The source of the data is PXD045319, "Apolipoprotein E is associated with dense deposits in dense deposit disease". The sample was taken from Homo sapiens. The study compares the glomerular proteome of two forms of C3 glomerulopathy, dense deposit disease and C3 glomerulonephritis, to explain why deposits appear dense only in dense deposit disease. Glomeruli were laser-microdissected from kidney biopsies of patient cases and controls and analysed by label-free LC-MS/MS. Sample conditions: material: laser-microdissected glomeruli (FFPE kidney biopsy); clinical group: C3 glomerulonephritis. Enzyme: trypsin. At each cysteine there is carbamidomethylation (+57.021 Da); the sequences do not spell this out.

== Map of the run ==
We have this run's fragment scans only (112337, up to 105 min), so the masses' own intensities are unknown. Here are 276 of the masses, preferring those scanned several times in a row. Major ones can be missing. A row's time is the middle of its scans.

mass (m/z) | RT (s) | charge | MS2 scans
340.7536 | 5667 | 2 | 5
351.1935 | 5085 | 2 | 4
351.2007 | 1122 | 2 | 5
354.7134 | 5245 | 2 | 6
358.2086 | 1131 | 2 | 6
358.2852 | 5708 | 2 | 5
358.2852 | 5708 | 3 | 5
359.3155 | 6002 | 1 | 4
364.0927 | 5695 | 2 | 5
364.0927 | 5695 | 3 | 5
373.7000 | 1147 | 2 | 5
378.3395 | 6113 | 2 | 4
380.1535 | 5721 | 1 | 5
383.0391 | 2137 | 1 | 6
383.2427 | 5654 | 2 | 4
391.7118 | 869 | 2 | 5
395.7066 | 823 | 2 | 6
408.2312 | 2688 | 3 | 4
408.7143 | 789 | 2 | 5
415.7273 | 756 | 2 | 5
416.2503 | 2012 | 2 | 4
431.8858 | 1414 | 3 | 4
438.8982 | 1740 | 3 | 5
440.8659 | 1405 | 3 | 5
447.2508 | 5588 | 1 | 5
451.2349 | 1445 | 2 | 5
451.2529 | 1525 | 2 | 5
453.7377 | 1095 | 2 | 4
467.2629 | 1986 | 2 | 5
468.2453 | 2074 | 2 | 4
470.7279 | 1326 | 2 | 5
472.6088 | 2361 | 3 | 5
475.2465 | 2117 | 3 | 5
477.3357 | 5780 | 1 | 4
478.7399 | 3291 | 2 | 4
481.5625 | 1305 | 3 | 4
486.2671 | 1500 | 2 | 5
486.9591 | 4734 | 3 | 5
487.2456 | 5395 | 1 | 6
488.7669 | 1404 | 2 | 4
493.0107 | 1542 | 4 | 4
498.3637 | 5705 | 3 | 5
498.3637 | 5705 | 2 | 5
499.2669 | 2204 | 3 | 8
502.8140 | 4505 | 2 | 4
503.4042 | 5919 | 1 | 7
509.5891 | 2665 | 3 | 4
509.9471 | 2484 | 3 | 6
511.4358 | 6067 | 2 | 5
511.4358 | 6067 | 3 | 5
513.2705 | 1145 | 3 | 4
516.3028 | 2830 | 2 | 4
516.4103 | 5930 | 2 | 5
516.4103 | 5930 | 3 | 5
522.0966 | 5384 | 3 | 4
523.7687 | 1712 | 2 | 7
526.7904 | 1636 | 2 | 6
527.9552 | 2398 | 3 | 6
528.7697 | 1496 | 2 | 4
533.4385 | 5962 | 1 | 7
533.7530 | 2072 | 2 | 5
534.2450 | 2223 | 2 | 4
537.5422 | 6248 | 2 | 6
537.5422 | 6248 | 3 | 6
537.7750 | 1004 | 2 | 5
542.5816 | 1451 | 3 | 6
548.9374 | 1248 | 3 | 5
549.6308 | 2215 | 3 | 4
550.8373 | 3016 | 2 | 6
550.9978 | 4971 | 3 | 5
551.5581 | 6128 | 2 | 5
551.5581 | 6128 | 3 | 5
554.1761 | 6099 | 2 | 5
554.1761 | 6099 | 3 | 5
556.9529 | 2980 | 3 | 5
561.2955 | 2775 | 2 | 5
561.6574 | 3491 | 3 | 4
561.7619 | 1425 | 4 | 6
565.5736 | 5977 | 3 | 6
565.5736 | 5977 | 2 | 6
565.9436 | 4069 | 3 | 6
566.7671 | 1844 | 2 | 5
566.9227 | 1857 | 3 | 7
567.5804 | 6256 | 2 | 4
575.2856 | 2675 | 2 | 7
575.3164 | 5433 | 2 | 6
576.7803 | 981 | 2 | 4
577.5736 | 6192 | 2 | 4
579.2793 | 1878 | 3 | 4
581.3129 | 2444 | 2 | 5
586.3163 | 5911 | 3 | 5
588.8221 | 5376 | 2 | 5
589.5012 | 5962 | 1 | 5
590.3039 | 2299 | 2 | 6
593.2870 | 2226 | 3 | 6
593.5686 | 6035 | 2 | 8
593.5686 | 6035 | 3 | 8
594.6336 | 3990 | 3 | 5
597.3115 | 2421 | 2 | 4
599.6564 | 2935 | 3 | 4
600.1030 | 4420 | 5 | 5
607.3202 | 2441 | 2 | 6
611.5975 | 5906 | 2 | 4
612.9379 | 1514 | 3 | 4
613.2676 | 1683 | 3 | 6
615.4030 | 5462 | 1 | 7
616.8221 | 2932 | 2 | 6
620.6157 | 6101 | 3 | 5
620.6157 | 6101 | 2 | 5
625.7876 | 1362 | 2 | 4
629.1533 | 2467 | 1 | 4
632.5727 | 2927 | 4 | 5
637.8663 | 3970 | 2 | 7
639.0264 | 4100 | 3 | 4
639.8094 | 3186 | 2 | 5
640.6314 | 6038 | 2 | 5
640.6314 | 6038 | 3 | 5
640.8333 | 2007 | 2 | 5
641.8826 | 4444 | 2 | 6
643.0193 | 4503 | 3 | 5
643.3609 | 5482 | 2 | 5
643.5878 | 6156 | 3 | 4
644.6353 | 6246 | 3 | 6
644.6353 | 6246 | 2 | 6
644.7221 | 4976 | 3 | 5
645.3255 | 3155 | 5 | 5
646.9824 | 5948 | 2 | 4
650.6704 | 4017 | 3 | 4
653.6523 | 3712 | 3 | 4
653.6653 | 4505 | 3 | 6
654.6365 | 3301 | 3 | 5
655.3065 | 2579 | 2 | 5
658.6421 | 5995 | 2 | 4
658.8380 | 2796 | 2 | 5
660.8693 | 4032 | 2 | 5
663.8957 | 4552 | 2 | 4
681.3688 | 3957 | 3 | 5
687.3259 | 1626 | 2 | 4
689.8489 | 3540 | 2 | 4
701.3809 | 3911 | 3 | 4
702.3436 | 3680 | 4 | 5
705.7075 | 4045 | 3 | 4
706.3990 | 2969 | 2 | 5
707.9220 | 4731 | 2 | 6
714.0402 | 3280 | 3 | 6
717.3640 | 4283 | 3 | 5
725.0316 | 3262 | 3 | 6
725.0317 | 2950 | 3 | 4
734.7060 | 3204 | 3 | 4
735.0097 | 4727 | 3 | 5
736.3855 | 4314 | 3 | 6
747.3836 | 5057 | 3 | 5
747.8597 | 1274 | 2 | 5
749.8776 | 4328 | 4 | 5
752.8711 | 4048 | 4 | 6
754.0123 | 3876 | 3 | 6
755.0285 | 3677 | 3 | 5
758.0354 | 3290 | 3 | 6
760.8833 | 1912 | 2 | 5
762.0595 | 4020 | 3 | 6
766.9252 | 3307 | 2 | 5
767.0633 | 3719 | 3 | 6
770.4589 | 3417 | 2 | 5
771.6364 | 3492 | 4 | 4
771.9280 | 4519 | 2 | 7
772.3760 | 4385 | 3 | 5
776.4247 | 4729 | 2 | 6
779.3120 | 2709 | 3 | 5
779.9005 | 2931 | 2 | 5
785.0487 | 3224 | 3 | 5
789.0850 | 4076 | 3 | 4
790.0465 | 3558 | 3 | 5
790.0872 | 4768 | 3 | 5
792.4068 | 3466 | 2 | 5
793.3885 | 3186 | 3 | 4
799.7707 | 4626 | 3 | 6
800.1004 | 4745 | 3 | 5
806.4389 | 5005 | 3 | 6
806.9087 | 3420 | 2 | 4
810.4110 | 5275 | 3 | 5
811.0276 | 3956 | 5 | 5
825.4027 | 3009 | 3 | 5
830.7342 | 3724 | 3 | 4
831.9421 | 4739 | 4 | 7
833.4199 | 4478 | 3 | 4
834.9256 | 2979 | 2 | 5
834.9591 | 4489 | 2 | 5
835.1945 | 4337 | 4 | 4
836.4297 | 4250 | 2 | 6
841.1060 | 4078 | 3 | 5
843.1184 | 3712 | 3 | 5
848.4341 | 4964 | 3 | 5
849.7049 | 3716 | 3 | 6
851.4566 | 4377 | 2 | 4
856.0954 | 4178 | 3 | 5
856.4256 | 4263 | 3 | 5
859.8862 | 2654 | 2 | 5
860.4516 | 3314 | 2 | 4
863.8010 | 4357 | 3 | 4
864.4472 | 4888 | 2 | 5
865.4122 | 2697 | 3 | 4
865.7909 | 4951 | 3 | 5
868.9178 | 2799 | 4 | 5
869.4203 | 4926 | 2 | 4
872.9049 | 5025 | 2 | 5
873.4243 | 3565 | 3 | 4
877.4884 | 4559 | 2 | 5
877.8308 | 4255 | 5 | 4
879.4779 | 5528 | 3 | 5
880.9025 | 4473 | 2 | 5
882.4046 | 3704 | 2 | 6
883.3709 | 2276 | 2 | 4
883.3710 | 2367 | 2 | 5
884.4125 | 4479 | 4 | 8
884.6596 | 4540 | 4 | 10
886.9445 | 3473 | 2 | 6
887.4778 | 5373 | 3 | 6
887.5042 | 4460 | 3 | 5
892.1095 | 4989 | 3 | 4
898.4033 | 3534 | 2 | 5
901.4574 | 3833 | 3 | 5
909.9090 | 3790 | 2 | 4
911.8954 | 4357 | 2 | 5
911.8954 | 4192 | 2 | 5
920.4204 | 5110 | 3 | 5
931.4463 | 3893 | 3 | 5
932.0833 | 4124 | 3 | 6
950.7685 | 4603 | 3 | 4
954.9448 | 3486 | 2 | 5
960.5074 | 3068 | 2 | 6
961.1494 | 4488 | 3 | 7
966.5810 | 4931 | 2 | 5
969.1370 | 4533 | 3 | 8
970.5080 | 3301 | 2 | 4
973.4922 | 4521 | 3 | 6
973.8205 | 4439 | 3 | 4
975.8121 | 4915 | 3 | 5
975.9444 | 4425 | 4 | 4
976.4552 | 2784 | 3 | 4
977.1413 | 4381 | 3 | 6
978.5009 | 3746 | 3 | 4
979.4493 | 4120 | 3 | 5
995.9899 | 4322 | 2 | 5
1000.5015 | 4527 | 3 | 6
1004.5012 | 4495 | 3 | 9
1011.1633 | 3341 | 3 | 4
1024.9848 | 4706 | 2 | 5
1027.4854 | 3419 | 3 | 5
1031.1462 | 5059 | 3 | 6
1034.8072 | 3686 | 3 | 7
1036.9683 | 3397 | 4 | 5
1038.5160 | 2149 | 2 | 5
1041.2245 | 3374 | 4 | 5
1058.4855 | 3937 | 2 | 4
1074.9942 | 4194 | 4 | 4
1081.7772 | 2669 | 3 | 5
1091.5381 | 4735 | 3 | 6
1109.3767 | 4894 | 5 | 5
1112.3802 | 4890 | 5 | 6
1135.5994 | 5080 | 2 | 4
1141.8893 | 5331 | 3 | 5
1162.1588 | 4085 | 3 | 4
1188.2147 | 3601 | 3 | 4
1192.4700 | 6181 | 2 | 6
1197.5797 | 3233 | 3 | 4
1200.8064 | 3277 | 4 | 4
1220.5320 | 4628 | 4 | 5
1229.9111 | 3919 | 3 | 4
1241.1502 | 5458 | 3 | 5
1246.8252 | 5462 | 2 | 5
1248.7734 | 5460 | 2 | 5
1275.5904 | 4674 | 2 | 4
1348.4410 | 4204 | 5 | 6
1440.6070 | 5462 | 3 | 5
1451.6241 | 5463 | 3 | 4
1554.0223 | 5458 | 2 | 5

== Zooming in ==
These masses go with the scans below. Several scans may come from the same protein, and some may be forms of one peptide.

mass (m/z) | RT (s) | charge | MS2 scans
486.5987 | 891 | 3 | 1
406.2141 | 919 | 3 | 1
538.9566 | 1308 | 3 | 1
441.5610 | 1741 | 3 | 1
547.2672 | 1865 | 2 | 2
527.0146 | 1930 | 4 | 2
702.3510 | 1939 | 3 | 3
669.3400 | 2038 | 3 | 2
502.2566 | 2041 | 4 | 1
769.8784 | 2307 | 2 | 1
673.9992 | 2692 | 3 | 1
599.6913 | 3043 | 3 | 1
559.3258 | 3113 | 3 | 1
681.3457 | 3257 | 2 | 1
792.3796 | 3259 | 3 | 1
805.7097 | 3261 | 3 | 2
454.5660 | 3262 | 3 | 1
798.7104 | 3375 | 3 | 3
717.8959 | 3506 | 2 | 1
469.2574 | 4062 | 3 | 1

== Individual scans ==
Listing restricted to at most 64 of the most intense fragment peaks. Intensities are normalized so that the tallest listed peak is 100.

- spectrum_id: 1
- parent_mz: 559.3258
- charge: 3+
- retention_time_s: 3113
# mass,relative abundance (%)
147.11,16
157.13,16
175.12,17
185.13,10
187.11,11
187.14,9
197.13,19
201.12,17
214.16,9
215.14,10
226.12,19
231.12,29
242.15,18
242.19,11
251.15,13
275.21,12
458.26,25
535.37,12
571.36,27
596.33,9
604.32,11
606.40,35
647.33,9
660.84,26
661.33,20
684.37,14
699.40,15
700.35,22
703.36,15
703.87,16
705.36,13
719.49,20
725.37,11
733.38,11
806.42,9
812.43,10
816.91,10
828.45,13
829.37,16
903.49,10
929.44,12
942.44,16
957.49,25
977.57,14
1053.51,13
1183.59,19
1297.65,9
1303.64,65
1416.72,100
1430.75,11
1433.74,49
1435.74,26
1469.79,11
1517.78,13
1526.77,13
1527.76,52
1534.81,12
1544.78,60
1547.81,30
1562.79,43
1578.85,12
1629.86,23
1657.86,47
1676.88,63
Marked peaks:
y1 +K: 147.11
y2 +K: 275.21
y4 +FL: 535.37
y5 +A: 606.40
y6 +I: 719.49
y8 +EE: 977.57
b2 +K[+14.0157]V: 242.19
b4 +ES: 458.26
b6 +LQ: 699.40
b7 +E: 828.45
b8 +E: 957.49
Peptide candidates:
- K[+14.0157]VESLQEEIAFLKK (confidence 40%)

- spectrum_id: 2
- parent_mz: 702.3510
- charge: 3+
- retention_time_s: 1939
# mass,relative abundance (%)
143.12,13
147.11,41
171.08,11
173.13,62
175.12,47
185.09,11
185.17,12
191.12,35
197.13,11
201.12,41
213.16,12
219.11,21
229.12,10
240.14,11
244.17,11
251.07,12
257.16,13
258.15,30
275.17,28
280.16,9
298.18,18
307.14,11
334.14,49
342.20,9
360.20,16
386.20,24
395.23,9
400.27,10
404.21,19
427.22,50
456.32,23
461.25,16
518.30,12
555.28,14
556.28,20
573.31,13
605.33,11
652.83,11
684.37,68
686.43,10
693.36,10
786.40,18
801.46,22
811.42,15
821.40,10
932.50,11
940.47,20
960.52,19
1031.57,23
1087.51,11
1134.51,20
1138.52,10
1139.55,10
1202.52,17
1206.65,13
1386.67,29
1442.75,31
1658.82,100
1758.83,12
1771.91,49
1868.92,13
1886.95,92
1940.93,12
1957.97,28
Marked peaks:
y1 +K: 147.11
y6: 686.43
y7 +D: 801.46
y13: 1442.75
y14^2 +E: 786.40
y15 +S: 1658.82
y16 +L: 1771.91
y17 +D: 1886.95
y18 +A: 1957.97
b2 +FA: 219.11
b3 +D: 334.14
y2-17: 201.12
y15-17^2: 821.40
y17-18: 1868.92
b18-18: 1940.93
a2: 191.12
Peptide candidates:
- FADLSEAANRNN[+0.9840]DALRQAK (confidence 40%)
- FADLSEAAN[+0.9840]RNNDALRQAK (confidence 25%)
- FADLSEAANRN[+0.9840]NDALRQAK (confidence 25%)
Too few site-determining ions to place the modification firmly.

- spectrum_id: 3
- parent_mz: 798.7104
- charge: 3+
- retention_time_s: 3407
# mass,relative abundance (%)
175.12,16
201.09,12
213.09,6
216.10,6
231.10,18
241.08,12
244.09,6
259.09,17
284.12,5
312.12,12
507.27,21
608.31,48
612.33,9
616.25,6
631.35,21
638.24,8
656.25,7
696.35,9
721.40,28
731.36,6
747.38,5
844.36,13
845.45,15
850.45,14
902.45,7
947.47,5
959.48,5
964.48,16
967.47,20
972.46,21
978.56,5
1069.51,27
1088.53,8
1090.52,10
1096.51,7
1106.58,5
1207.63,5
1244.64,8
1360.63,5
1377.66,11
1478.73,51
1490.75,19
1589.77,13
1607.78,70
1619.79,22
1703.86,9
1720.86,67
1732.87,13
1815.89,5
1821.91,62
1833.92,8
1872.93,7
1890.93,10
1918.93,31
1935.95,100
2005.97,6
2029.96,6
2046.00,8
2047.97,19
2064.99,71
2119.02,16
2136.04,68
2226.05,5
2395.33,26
Marked peaks:
y1 +R: 175.12
y6: 631.35
y8 +VD: 845.45
y10 +QD: 1088.53
y11 +R: 1244.64
y12^2 +F: 696.35
y13 +S: 1478.73
y14 +Q[+0.9840]: 1607.78
y15 +L: 1720.86
y16 +T: 1821.91
y17 +N: 1935.95
y18 +E: 2064.99
y19 +A: 2136.04
b2 +EE: 259.09
y13-17^2: 731.36
y14-18: 1589.77
y16-18^2: 902.45
y17-17: 1918.93
y17-18^2: 959.48
y18-17: 2047.97
y19-17: 2119.02
b2-18: 241.08
b3-18: 312.12
b6-18: 656.25
a2: 231.10
int. EA: 201.09
int. NT: 216.10
int. EN: 244.09
Peptide candidates:
- EEAENTLQ[+0.9840]SFRQDVDNASLAR (confidence 90%)
- EEAEN[+0.9840]TLQSFRQDVDNASLAR (confidence 10%)
Too few site-determining ions to place the modification firmly.

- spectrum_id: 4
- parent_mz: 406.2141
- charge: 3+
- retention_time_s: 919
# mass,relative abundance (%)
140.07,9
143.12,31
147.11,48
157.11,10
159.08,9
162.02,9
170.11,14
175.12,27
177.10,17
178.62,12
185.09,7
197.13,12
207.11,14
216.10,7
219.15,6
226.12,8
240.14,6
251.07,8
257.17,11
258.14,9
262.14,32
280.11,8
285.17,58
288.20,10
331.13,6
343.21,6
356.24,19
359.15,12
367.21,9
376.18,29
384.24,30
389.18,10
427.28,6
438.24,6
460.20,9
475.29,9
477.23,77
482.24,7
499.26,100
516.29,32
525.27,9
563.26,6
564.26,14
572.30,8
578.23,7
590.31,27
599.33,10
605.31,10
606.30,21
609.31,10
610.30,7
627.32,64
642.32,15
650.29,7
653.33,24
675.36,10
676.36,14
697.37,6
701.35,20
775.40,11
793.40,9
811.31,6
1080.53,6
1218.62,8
Marked peaks:
y1 +K: 147.11
y2 +D: 262.14
y3 +N: 376.18
y4 +T: 477.23
y5 +L: 590.31
b2 +RQ: 285.17
b3 +V: 384.24
b4 +D: 499.26
b5 +Q: 627.32
y3-17: 359.15
y4-17: 460.20
y6-17: 701.35
b3-17: 367.21
b4-17: 482.24
b5-18: 609.31
b5-17: 610.30
a2: 257.17
a3: 356.24
a5: 599.33
int. TN: 216.10
int. TND: 331.13
Peptide candidates:
- RQVDQLTNDK (confidence 99%)

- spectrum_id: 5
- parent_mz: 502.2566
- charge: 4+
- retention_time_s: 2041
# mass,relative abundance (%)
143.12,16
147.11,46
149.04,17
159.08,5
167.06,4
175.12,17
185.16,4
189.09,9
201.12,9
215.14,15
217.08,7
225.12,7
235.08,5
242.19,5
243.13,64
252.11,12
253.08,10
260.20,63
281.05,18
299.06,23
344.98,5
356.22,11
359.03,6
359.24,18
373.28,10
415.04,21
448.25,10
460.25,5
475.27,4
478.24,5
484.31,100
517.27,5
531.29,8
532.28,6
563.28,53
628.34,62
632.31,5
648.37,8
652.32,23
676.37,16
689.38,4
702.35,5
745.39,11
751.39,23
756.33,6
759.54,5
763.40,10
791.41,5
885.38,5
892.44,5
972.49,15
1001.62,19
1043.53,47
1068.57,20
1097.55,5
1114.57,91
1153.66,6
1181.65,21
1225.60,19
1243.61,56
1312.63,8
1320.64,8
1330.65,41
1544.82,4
Marked peaks:
y1 +R: 175.12
y3 +AL: 359.24
y6 +NND: 702.35
y8 +NR: 972.49
y9 +A: 1043.53
y10 +A: 1114.57
y11 +E: 1243.61
y12 +S: 1330.65
b4: 448.25
b5 +D: 563.28
b6 +L: 676.37
b7 +S: 763.40
b8 +E: 892.44
y8-17^2: 478.24
y10-17: 1097.55
y11-18: 1225.60
y12-18: 1312.63
b7-18: 745.39
a6: 648.37
Peptide candidates:
- SK[+14.0157]FADLSEAANRNNDALR (confidence 80%)

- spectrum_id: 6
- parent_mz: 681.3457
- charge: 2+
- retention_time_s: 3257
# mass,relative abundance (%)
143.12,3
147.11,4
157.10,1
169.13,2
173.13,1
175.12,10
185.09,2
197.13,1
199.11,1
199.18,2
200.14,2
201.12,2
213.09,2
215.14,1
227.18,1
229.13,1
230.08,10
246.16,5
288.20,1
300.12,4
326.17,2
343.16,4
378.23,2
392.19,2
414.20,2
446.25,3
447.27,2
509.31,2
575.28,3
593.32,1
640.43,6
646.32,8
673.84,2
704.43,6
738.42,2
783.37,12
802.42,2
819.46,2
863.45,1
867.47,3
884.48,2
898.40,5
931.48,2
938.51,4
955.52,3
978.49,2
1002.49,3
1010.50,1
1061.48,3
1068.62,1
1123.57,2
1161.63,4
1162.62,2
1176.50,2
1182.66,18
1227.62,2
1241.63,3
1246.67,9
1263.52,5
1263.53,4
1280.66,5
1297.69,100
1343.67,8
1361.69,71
Marked peaks:
y1 +R: 175.12
y2 +L: 288.20
y5 +IM[+15.9949]R: 704.43
y6 +D: 819.46
y10: 1246.67
b2 +DN: 230.08
b3 +L: 343.16
b4 +A: 414.20
y5-64: 640.43
y6-17: 802.42
y7-17: 931.48
y8-17: 1002.49
y9-64: 1068.62
y10-64: 1182.66
prec: 1361.69
Peptide candidates:
- DNLAEDIM[+15.9949]RLR (confidence 90%)

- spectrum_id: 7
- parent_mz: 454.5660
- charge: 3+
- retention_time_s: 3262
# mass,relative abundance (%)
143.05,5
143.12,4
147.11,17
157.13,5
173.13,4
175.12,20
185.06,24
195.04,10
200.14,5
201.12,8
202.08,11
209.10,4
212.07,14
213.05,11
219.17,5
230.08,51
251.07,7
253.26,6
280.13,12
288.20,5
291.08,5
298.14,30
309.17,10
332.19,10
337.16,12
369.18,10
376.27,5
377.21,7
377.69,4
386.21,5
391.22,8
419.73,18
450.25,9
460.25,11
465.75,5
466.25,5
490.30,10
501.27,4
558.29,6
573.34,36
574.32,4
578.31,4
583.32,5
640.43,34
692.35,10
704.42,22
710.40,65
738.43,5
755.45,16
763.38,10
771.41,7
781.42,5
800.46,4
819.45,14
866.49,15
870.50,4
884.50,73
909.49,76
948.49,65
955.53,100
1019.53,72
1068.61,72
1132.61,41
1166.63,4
The same neutral mass as scan 6, at another charge and at about the same time. The peaks in common include scan 6's b2, y1, y2, y5 and y6.
Marked peaks:
y1 +R: 175.12
y2 +L: 288.20
y5 +IM[+15.9949]R: 704.42
y6 +D: 819.45
y7 +E: 948.49
y8 +A: 1019.53
y9 +L: 1132.61
b2 +DN: 230.08
y5-64: 640.43
y6-64: 755.45
y7-64: 884.50
y7-18^2: 465.75
y8-64: 955.53
y8-18^2: 501.27
y9-64: 1068.61
y9-17^2: 558.29
b2-18: 212.07
b2-17: 213.05
a2: 202.08
y7-18^2 M+1: 466.25
Peptide candidates:
- DNLAEDIM[+15.9949]RLR (confidence 99%)

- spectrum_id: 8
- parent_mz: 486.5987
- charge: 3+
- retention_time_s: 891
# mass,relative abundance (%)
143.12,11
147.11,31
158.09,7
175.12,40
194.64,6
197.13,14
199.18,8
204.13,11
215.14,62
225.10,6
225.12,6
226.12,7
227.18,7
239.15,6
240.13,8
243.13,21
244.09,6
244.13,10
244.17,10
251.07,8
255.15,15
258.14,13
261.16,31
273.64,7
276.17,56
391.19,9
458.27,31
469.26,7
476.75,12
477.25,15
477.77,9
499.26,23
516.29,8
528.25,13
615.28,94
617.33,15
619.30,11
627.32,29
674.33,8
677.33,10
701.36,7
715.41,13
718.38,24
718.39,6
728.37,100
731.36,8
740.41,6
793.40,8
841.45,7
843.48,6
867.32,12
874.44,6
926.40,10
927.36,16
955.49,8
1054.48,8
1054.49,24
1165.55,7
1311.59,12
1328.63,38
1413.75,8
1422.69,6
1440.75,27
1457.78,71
Against scan 4, this peptide measures about 241.15 Da heavier. The peaks in common include scan 4's b4 and b5. Shifted by that mass: scan 4's y3 to 617.33 (y5 here), y4 to 718.38 (y6 here).
Marked peaks:
y1 +R: 175.12
y3^2 +K[+14.0157]A: 194.64
y5 +ND: 617.33
y6 +T: 718.38
b4: 499.26
b5 +Q: 627.32
b6 +L: 740.41
b7 +T: 841.45
b8 +N: 955.49
y1-17: 158.09
y6-17: 701.36
prec: 1457.78
Peptide candidates:
- RQVDQLTNDK[+14.0157]AR (confidence 85%)

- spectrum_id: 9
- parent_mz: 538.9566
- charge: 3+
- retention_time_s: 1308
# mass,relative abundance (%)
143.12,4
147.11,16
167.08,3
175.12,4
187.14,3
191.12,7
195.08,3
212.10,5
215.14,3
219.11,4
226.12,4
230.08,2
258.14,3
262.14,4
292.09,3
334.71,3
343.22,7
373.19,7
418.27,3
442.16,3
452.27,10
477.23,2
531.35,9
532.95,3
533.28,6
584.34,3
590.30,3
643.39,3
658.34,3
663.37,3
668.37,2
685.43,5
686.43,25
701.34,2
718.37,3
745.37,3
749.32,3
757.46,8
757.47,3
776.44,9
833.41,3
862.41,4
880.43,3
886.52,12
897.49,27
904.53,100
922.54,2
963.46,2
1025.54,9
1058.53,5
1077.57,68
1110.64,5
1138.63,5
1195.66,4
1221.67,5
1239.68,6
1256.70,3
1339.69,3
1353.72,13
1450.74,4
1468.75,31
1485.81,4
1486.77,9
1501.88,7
Against scan 4, the neutral mass is about 398.23 Da heavier. The peaks in common include scan 4's y1, y2 and y4. Shifted by that mass: that scan's b4 to 897.49 (b7 here), b5 to 1025.54 (b8 here).
Marked peaks:
y1 +K: 147.11
y2 +D: 262.14
y4 +TN: 477.23
y6 +QL: 718.37
y7 +D: 833.41
y12: 1485.81
b7: 897.49
b8 +Q: 1025.54
b9 +L: 1138.63
b10 +T: 1239.68
b11 +N: 1353.72
b12 +D: 1468.75
y6-17: 701.34
b3-18^2: 191.12
b10-18: 1221.67
b12-18: 1450.74
a2: 215.14
a9: 1110.64
prec-18^3: 532.95
prec-17^3: 533.28
Peptide candidates:
- ELRRQVDQLTNDK (confidence 99%)

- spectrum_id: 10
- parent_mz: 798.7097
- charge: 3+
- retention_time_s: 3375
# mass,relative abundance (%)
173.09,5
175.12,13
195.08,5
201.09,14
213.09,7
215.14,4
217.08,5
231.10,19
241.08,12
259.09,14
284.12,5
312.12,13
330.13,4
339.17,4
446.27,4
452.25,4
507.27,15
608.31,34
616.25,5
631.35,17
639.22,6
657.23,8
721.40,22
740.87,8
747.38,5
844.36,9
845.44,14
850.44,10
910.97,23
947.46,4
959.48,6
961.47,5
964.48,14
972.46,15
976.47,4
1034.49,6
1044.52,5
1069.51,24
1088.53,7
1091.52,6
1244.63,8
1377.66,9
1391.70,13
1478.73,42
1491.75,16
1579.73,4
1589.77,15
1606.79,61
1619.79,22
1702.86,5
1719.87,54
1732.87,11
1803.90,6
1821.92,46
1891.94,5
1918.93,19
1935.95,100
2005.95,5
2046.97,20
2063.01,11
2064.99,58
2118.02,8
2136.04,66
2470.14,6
Same precursor as scan 3. A modification may sit on another residue here, which would move the fragments between the two sites. Recurring here: scan 3's y6, y8, y10, y11, y13, y17, y18 and y19.
Marked peaks:
y1 +R: 175.12
y4 +SLA: 446.27
y6 +NA: 631.35
y8 +VD: 845.44
y10 +QD: 1088.53
y11 +R: 1244.63
y12 +F: 1391.70
y13 +S: 1478.73
y14 +Q: 1606.79
y15 +L: 1719.87
y16^2 +T: 910.97
y17 +N[+0.9840]: 1935.95
y18 +E: 2064.99
y19 +A: 2136.04
b2 +EE: 259.09
b3 +A: 330.13
y14-17: 1589.77
y15-17: 1702.86
y16-17: 1803.90
y17-17: 1918.93
y18-18: 2046.97
y19-18: 2118.02
b2-18: 241.08
b3-18: 312.12
b6-18: 657.23
a2: 231.10
int. EA-28: 173.09
int. EA: 201.09
int. TL: 215.14
int. N[+0.9840]T: 217.08
Peptide candidates:
- EEAEN[+0.9840]TLQSFRQDVDNASLAR (confidence 98%)

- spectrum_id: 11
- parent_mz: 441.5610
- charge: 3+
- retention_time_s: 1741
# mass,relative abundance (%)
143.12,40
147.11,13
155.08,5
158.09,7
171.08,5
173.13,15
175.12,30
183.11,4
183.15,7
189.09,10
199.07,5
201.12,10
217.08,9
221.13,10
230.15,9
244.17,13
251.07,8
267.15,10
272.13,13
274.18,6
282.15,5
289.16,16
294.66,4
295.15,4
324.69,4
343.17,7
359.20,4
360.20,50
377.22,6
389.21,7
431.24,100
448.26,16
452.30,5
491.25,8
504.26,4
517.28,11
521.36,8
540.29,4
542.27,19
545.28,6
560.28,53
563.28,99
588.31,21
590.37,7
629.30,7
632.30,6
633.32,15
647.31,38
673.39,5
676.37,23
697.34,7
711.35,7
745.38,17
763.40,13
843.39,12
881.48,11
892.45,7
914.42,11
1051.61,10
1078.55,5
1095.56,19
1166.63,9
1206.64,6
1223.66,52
Marked peaks:
y1 +R: 175.12
y2 +N: 289.16
y3 +A: 360.20
y4 +A: 431.24
y5 +E: 560.28
y6 +S: 647.31
b2 +SK[+14.0157]: 230.15
b3 +F: 377.22
b4 +A: 448.26
b5 +D: 563.28
b5^2: 282.15
b6 +L: 676.37
b7 +S: 763.40
b8 +E: 892.45
y1-17: 158.09
y2-17: 272.13
y3-17: 343.17
y5-18: 542.27
y6-18: 629.30
b3-18: 359.20
b7-18: 745.38
int. LS-28: 173.13
int. LS-18: 183.11
int. SE-28: 189.09
int. SE-18: 199.07
int. LS: 201.12
int. SE: 217.08
Peptide candidates:
- SK[+14.0157]FADLSEAANR (confidence 85%)

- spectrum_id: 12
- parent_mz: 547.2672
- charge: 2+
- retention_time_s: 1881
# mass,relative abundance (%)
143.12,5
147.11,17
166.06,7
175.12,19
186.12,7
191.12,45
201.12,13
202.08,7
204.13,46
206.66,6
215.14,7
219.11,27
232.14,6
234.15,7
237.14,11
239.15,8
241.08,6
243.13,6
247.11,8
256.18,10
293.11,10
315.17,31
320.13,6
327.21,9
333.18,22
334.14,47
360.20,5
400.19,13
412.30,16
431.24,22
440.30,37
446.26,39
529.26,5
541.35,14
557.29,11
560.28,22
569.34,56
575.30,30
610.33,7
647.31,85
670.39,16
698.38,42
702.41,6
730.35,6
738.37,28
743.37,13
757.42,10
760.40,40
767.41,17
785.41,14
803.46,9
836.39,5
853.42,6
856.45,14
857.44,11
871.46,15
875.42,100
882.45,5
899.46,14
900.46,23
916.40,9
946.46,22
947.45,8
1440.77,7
Compared with scan 11, the neutral mass is about 229.14 Da lighter. Recurring here: that scan's y1, y3, y4, y5 and y6. Shifted by that mass: that scan's b4 to 219.11 (b2 here), b5 to 334.14 (b3 here).
Marked peaks:
y1 +R: 175.12
y3 +AN: 360.20
y4 +A: 431.24
y5 +E: 560.28
y6 +S: 647.31
y7 +L: 760.40
y8 +D: 875.42
y9 +A: 946.46
b2 +FA: 219.11
b3 +D: 334.14
y7-17: 743.37
a2: 191.12
Peptide candidates:
- FADLSEAANR (confidence 99%)
Probable co-eluting peptide: VRALEESNYELEGK (3+, m/z 546.28): y1 147.11, y2 204.13, b2 256.18, b3 327.21, y3 333.18, b4 440.30, y4 446.26, b5 569.34, y5 575.30, b6 698.38, y6 738.37, b7 785.41, b8 899.46

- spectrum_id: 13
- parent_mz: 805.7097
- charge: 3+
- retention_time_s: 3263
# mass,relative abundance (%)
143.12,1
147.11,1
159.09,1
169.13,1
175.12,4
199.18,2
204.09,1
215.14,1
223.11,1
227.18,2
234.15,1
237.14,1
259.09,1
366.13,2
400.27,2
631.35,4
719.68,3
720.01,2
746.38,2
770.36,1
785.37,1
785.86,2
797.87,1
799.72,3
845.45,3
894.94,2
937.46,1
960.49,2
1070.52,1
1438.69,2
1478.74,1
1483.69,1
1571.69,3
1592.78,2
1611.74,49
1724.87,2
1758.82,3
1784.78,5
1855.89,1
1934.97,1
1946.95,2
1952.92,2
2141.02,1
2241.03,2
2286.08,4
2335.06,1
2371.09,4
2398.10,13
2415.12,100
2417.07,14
Marked peaks:
y1 +R: 175.12
y6: 631.35
y7 +D: 746.38
y8 +V: 845.45
y9 +D: 960.49
y13: 1478.74
y17: 1934.97
y19^3 +AE[+21.9819]: 719.68
y20 +E: 2286.08
b2 +EE: 259.09
b15: 1784.78
b20: 2241.03
y10-18: 1070.52
prec-18^3: 799.72
prec: 2415.12
Peptide candidates:
- EEAENTLQSFRQDVDNASLAR plus a sodium ion in place of a proton (+21.982 Da), site not determined (confidence 40%)

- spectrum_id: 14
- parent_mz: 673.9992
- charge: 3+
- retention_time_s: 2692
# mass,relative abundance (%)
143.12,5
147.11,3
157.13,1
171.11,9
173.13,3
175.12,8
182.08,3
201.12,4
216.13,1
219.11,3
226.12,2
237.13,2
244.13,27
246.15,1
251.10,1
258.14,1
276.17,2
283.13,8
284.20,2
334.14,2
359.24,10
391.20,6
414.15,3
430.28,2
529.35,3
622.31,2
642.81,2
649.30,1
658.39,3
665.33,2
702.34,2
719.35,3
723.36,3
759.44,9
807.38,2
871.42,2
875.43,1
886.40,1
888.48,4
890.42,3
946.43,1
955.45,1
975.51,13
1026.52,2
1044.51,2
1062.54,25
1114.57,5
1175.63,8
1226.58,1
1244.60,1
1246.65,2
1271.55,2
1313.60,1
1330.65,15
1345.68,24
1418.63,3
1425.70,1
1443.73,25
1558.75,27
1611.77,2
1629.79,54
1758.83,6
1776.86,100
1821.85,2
Marked peaks:
y1 +R: 175.12
y3 +AL: 359.24
y10: 1114.57
y11^2 +E: 622.31
y12 +S: 1330.65
y13 +L: 1443.73
y14 +D: 1558.75
y15 +A: 1629.79
y16 +F: 1776.86
b2 +SK[+27.9949]: 244.13
b3 +F: 391.20
y9-17: 1026.52
y11-17: 1226.58
y15-18: 1611.77
b2-18: 226.12
a2: 216.13
int. LS-28: 173.13
int. LS: 201.12
int. FA: 219.11
int. FAD: 334.14
Peptide candidates:
- SK[+27.9949]FADLSEAANRNNDALR (confidence 90%)

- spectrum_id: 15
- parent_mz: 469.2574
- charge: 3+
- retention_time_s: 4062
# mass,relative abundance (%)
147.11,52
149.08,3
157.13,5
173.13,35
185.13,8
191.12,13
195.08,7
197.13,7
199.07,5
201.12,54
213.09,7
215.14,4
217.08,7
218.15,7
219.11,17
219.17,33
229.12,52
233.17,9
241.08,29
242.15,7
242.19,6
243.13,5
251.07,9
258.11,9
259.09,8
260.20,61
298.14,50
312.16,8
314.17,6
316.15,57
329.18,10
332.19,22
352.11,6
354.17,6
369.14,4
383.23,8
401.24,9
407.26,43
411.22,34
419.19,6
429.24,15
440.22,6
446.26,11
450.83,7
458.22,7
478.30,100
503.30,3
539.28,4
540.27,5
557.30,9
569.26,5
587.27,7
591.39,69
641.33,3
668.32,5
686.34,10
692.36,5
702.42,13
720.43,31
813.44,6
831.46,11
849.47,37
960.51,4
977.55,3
Marked peaks:
y1 +K: 147.11
y2 +L: 260.20
y3 +F: 407.26
y4 +A: 478.30
y5 +I: 591.39
y6 +E: 720.43
y7 +E: 849.47
b2 +VE: 229.12
b3 +S: 316.15
b4 +L: 429.24
b5 +Q: 557.30
b6 +E: 686.34
y2-18: 242.19
y6-18: 702.42
y7-18: 831.46
y8-17: 960.51
b3-18: 298.14
b4-18: 411.22
b5-18: 539.28
b5-17: 540.27
b6-18: 668.32
a2: 201.12
a4: 401.24
int. IA-28: 157.13
int. IA: 185.13
int. AF-28: 191.12
int. ES-18: 199.07
int. EI-28: 215.14
int. ES: 217.08
int. AF: 219.11
int. EE-18: 241.08
int. LQ: 242.15
int. EI: 243.13
int. QE: 258.11
int. EE: 259.09
int. EIA: 314.17
int. SLQ: 329.18
int. IAF: 332.19
int. ESLQ: 458.22
Peptide candidates:
- VESLQEEIAFLK (confidence 99%)

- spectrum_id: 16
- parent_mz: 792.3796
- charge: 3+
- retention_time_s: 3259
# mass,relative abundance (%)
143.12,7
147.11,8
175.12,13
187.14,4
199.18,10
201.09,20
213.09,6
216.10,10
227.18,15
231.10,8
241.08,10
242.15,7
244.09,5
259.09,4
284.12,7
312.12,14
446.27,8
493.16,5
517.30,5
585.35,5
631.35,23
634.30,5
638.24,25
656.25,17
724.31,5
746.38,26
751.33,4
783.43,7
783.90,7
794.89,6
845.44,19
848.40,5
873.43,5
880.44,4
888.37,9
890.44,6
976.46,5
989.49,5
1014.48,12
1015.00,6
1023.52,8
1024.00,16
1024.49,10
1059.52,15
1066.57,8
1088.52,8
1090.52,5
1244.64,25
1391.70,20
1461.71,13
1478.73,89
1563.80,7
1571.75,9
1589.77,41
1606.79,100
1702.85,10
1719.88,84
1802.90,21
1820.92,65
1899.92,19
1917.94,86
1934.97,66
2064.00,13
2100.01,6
Compared with scan 10, this peptide measures about 18.99 Da lighter. The peaks in common include scan 10's y6, y8, y10, y11, y12, y13, y14 and y15.
Marked peaks:
y1 +R: 175.12
y4 +SLA: 446.27
y5 +A: 517.30
y6 +N: 631.35
y7 +D: 746.38
y8 +V: 845.44
y10 +QD: 1088.52
y11 +R: 1244.64
y12 +F: 1391.70
y13 +S: 1478.73
y14 +Q: 1606.79
y15 +L: 1719.88
y16 +T[-18.0106]: 1802.90
y18^2 +EN: 1023.52
b2 +EE: 259.09
b6: 656.25
y13-17: 1461.71
y14-17: 1589.77
y14-18^2: 794.89
y15-17: 1702.85
y17-17: 1899.92
y18-18^2: 1014.48
y18-17^2: 1015.00
y19-17: 2100.01
b2-18: 241.08
b3-18: 312.12
b6-18: 638.24
b7-18: 751.33
a2: 231.10
int. EA: 201.09
int. QS: 216.10
int. LQ: 242.15
int. EN: 244.09
Peptide candidates:
- EEAENT[-18.0106]LQSFRQDVDNASLAR (confidence 70%)
- EEAE[-18.0106]NTLQSFRQDVDNASLAR (confidence 20%)
Too few site-determining ions to place the modification firmly.

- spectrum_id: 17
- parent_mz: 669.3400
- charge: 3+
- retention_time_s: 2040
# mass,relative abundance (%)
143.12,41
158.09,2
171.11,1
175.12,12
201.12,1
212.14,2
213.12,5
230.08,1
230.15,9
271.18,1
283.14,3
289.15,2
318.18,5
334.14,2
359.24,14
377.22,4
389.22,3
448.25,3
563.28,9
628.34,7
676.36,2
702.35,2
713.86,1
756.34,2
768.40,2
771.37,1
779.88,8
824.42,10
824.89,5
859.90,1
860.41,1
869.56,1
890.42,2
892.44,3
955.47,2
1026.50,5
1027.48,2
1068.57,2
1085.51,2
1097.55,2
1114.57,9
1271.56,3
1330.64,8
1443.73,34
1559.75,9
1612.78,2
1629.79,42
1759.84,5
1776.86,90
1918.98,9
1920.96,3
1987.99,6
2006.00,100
Relative to scan 11, the neutral mass is about 683.34 Da heavier. Shared peaks include scan 11's b2, b3, b4, b5, b6, b8 and y1. Shifted by that mass: scan 11's y4 to 1114.57 (y10 here), y6 to 1330.64 (y12 here).
Marked peaks:
y1 +R: 175.12
y3 +AL: 359.24
y6 +NND: 702.35
y10: 1114.57
y12 +SE: 1330.64
y13 +L: 1443.73
y14^2 +D: 779.88
y15 +A: 1629.79
y16 +F: 1776.86
y17 +K[+14.0157]: 1918.98
b2 +SK[+14.0157]: 230.15
b3 +F: 377.22
b4 +A: 448.25
b5 +D: 563.28
b6 +L: 676.36
b8 +SE: 892.44
b16^2: 859.90
y1-17: 158.09
y2-17: 271.18
y8-17: 955.47
y10-17: 1097.55
y13-17^2: 713.86
y14-17^2: 771.37
y15-17: 1612.78
y16-17: 1759.84
b2-18: 212.14
b2-17: 213.12
prec: 2006.00
int. LS: 201.12
int. ND: 230.08
int. FAD: 334.14
b16^2 M+1: 860.41
Peptide candidates:
- SK[+14.0157]FADLSEAANRNNDALR (confidence 90%)

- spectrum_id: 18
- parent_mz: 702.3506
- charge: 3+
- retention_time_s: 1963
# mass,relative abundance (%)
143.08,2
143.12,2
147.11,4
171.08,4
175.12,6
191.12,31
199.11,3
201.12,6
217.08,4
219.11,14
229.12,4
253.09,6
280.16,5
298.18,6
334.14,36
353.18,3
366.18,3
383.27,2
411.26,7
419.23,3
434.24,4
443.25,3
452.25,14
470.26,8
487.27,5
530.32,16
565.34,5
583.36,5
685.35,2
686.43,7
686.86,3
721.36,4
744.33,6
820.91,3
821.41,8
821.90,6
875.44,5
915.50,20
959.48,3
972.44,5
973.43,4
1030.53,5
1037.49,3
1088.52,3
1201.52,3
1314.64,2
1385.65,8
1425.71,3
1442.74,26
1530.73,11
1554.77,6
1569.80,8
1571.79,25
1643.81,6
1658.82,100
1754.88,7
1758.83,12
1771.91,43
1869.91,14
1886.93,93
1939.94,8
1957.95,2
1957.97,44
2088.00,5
Compared with scan 12, this peptide measures about 1011.51 Da heavier. Shared peaks include scan 12's b2 and b3. Shifted by that mass: that scan's y4 to 1442.74 (y13 here), y5 to 1571.79 (y14 here), y6 to 1658.82 (y15 here), y7 to 1771.91 (y16 here), y8 to 1886.93 (y17 here).
Marked peaks:
y1 +K: 147.11
y6: 686.43
y8 +ND: 915.50
y9 +N[+0.9840]: 1030.53
y13: 1442.74
y14 +E: 1571.79
y15 +S: 1658.82
y16 +L: 1771.91
y17 +D: 1886.93
y18 +A: 1957.97
b2 +FA: 219.11
b3 +D: 334.14
y2-17: 201.12
y13-17: 1425.71
y14-17: 1554.77
y15-18^2: 820.91
y15-17^2: 821.41
y16-17: 1754.88
y18-18: 1939.94
a2: 191.12
int. AA: 143.08
int. SE: 217.08
int. DL: 229.12
Peptide candidates:
- FADLSEAANRN[+0.9840]NDALRQAK (confidence 95%)

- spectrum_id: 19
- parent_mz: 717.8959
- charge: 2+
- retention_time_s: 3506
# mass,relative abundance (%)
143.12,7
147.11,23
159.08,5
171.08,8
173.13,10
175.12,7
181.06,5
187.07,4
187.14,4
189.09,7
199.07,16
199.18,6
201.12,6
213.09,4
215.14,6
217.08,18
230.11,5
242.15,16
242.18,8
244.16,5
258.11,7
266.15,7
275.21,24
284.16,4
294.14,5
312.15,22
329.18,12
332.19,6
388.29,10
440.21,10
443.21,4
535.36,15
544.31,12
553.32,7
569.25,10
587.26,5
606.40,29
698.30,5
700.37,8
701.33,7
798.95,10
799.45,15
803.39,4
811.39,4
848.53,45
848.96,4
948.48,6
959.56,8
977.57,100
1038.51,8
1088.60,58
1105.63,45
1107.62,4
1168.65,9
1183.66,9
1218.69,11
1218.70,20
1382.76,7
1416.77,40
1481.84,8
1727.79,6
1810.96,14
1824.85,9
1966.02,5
Marked peaks:
y1 +K: 147.11
y2 +K: 275.21
y3 +L: 388.29
y4 +F: 535.36
y5 +A: 606.40
y7 +EI: 848.53
y8 +E: 977.57
y9 +Q: 1105.63
y9^2: 553.32
y10 +L: 1218.70
b2 +ES: 217.08
b5 +LQE: 587.26
y8-18: 959.56
y9-17: 1088.60
y9-18^2: 544.31
b2-18: 199.07
b3-18: 312.15
b4-18: 440.21
b5-18: 569.25
b6-18: 698.30
b7-18: 811.39
a2: 189.09
int. SL-28: 173.13
int. SL: 201.12
int. QE-28: 230.11
int. LQ: 242.15
int. LK: 242.18
int. QE: 258.11
int. SLQ: 329.18
int. IAF: 332.19
int. EEIA: 443.21
Peptide candidates:
- ESLQEEIAFLKK (confidence 99%)

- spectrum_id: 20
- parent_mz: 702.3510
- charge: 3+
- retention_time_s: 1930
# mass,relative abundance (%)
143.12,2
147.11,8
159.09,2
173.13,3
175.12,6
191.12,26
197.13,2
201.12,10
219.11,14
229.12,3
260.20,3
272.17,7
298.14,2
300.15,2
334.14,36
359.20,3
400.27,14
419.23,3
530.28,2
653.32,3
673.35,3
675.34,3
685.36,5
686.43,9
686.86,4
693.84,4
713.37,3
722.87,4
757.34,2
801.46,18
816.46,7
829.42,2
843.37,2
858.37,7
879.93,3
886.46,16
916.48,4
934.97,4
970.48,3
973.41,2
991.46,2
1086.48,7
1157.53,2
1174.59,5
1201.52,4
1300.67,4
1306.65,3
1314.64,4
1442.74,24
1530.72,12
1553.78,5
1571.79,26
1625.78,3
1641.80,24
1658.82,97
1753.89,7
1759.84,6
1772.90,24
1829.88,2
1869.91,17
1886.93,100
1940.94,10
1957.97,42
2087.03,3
The same precursor as scan 18. A modification may sit on another residue here, which would move the fragments between the two sites. Recurring here: that scan's b3, y1, y6, y13, y14, y15, y17 and y18.
Marked peaks:
y1 +K: 147.11
y6: 686.43
y7 +D: 801.46
y8 +N[+0.9840]: 916.48
y11 +NRN: 1300.67
y13 +AA: 1442.74
y14 +E: 1571.79
y15 +S: 1658.82
y16^2 +L: 886.46
y17 +D: 1886.93
y18 +A: 1957.97
b2 +FA: 219.11
b3 +D: 334.14
b16: 1759.84
y2-17: 201.12
y13-17^2: 713.37
y14-18: 1553.78
y15-17: 1641.80
y16-18: 1753.89
y17-18^2: 934.97
y18-18^2: 970.48
a2: 191.12
int. DL: 229.12
int. ADL: 300.15
Peptide candidates:
- FADLSEAANRNN[+0.9840]DALRQAK (confidence 90%)

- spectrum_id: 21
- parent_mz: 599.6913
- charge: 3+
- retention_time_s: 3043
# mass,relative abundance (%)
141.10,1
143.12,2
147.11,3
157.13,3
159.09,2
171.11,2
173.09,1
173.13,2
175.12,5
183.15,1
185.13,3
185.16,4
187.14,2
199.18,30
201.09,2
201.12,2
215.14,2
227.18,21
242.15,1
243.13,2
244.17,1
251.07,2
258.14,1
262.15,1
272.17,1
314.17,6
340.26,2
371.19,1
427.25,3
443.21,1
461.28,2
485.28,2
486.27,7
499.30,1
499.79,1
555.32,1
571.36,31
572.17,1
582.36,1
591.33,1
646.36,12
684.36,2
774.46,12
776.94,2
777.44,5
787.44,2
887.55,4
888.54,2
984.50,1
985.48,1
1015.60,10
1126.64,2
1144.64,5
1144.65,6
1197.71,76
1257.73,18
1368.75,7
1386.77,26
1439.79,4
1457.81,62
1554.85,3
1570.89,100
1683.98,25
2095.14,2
Marked peaks:
y1 +R: 175.12
y4 +GK[+14.0157]S: 461.28
y6 +GQ: 646.36
y7 +K: 774.46
y8 +L: 887.55
y9 +Q: 1015.60
y10 +E: 1144.65
y11 +L: 1257.73
y12 +E: 1386.77
y13 +A: 1457.81
y14 +L: 1570.89
y15 +L: 1683.98
b2 +IL: 227.18
b3 +L: 340.26
y9-18^2: 499.30
y9-17^2: 499.79
y10-18: 1126.64
y12-18: 1368.75
y13-18: 1439.79
y14-18^2: 776.94
y14-17^2: 777.44
a2: 199.18
int. LA-28: 157.13
int. AE-28: 173.09
int. LA: 185.13
int. AE: 201.09
int. EL-28: 215.14
int. QL: 242.15
int. EL: 243.13
int. LAE: 314.17
int. LEQ: 371.19
int. LLAE: 427.25
int. AELE: 443.21
Peptide candidates:
- ILLAELEQLKGQGK[+14.0157]SR (confidence 85%)

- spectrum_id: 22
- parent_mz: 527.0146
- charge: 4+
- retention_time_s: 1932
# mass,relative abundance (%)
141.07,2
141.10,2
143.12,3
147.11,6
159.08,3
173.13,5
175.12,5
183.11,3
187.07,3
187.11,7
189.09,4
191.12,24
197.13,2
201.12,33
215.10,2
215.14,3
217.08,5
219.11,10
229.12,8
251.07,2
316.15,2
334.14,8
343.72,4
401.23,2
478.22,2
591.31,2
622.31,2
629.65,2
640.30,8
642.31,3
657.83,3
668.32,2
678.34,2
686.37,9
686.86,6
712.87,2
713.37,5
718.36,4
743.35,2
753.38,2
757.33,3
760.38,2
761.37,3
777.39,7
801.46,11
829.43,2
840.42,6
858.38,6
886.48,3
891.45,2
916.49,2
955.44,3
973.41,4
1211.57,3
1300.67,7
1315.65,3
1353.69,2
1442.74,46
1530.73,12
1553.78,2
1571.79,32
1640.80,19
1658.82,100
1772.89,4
Same neutral mass as scan 18, in a different charge state. A modification may sit on another residue here, which would move the fragments between the two sites. Shared peaks include scan 18's b2, b3, y1, y13, y14 and y15.
Marked peaks:
y1 +K: 147.11
y6^2: 343.72
y7 +D: 801.46
y7^2: 401.23
y8 +N[+0.9840]: 916.49
y11 +NRN: 1300.67
y13 +AA: 1442.74
y14 +E: 1571.79
y15 +S: 1658.82
y16^3 +L: 591.31
y17^3 +D: 629.65
b2 +FA: 219.11
b3 +D: 334.14
y2-17: 201.12
y12-18: 1353.69
y13-18^2: 712.87
y13-17^2: 713.37
y14-18: 1553.78
y14-18^2: 777.39
y15-18: 1640.80
a2: 191.12
int. AD-28: 159.08
int. AD: 187.07
int. SE-28: 189.09
int. SE: 217.08
int. DL: 229.12
int. DLS: 316.15
Peptide candidates:
- FADLSEAANRNN[+0.9840]DALRQAK (confidence 75%)
- FADLSEAAN[+0.9840]RNNDALRQAK (confidence 10%)
- FADLSEAANRN[+0.9840]NDALRQAK (confidence 10%)
Too few site-determining ions to place the modification firmly.

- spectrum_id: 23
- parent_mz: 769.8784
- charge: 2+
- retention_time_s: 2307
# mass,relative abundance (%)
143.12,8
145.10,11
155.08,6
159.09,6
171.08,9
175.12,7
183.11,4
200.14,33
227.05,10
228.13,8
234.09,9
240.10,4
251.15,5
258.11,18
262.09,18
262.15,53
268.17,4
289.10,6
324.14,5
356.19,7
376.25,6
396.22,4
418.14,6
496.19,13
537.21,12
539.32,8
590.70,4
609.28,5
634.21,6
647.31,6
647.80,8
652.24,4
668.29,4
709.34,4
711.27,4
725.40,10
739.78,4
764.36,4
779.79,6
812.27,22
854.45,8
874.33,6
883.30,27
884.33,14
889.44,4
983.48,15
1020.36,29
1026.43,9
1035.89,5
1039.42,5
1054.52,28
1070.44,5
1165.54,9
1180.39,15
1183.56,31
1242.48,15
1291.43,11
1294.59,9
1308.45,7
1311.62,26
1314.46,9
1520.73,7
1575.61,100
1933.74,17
Marked peaks:
y3 +KSK[+14.0157]: 376.25
y4 +Y: 539.32
y5 +W: 725.40
y6 +E: 854.45
y7 +E: 983.48
y8 +A: 1054.52
y9 +E: 1183.56
y10 +Q: 1311.62
b2 +NL: 228.13
b3 +Q: 356.19
y1-18: 143.12
y9-18: 1165.54
y10-17: 1294.59
y10-18^2: 647.31
y10-17^2: 647.80
b6-17: 668.29
a2: 200.14
immonium W: 159.09
Peptide candidates:
- NLQEAEEWYKSK[+14.0157] (confidence 55%)
- NLQEAEEWYK[+14.0157]SK (confidence 35%)
Too few site-determining ions to place the modification firmly.

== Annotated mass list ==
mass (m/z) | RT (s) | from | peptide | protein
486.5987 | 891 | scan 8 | RQVDQLTNDK[+14.0157]AR | VIM
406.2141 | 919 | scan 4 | RQVDQLTNDK | VIM
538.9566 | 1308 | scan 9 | ELRRQVDQLTNDK | VIM
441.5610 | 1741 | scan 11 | SK[+14.0157]FADLSEAANR | VIM
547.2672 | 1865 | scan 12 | FADLSEAANR | VIM
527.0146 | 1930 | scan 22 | FADLSEAANRNN[+0.9840]DALRQAK (site uncertain) | VIM
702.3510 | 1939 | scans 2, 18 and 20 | FADLSEAANRN[+0.9840]NDALRQAK | VIM
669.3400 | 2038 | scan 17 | SK[+14.0157]FADLSEAANRNNDALR | VIM
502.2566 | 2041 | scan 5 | SK[+14.0157]FADLSEAANRNNDALR (uncertain) | VIM, if the peptide is right
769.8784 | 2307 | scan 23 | NLQEAEEWYKSK[+14.0157] (site uncertain) | VIM (or a close relative)
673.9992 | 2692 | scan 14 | SK[+27.9949]FADLSEAANRNNDALR | VIM
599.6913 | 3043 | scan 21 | ILLAELEQLKGQGK[+14.0157]SR | VIM
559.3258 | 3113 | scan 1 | K[+14.0157]VESLQEEIAFLKK (only a guess) | VIM, if the peptide is right
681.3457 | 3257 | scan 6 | DNLAEDIM[+15.9949]RLR | VIM
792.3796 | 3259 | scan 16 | EEAENT[-18.0106]LQSFRQDVDNASLAR (site uncertain) | VIM
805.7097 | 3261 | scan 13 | EEAENTLQSFRQDVDNASLAR, carrying a sodium ion in place of a proton (+21.982 Da) at an undetermined site (only a guess) | VIM, if the peptide is right
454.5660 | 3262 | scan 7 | DNLAEDIM[+15.9949]RLR | VIM
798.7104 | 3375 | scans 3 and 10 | EEAEN[+0.9840]TLQSFRQDVDNASLAR | VIM
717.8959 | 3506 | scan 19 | ESLQEEIAFLKK | VIM
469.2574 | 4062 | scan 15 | VESLQEEIAFLK | VIM

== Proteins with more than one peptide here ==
- Scans 2, 3, 4, 6, 7, 8, 9, 10, 11, 12, 14, 15, 16, 17, 18, 19, 20, 21, 22 and 23: 13 peptides of Vimentin (VIM, P08670). These scans cover residues 130-145, 156-170, 176-186, 197-217, 224-236 and 283-313 of its 466 residues. 1 of the peptides could also come from a close relative. Scans 1, 5 and 13 may belong here too.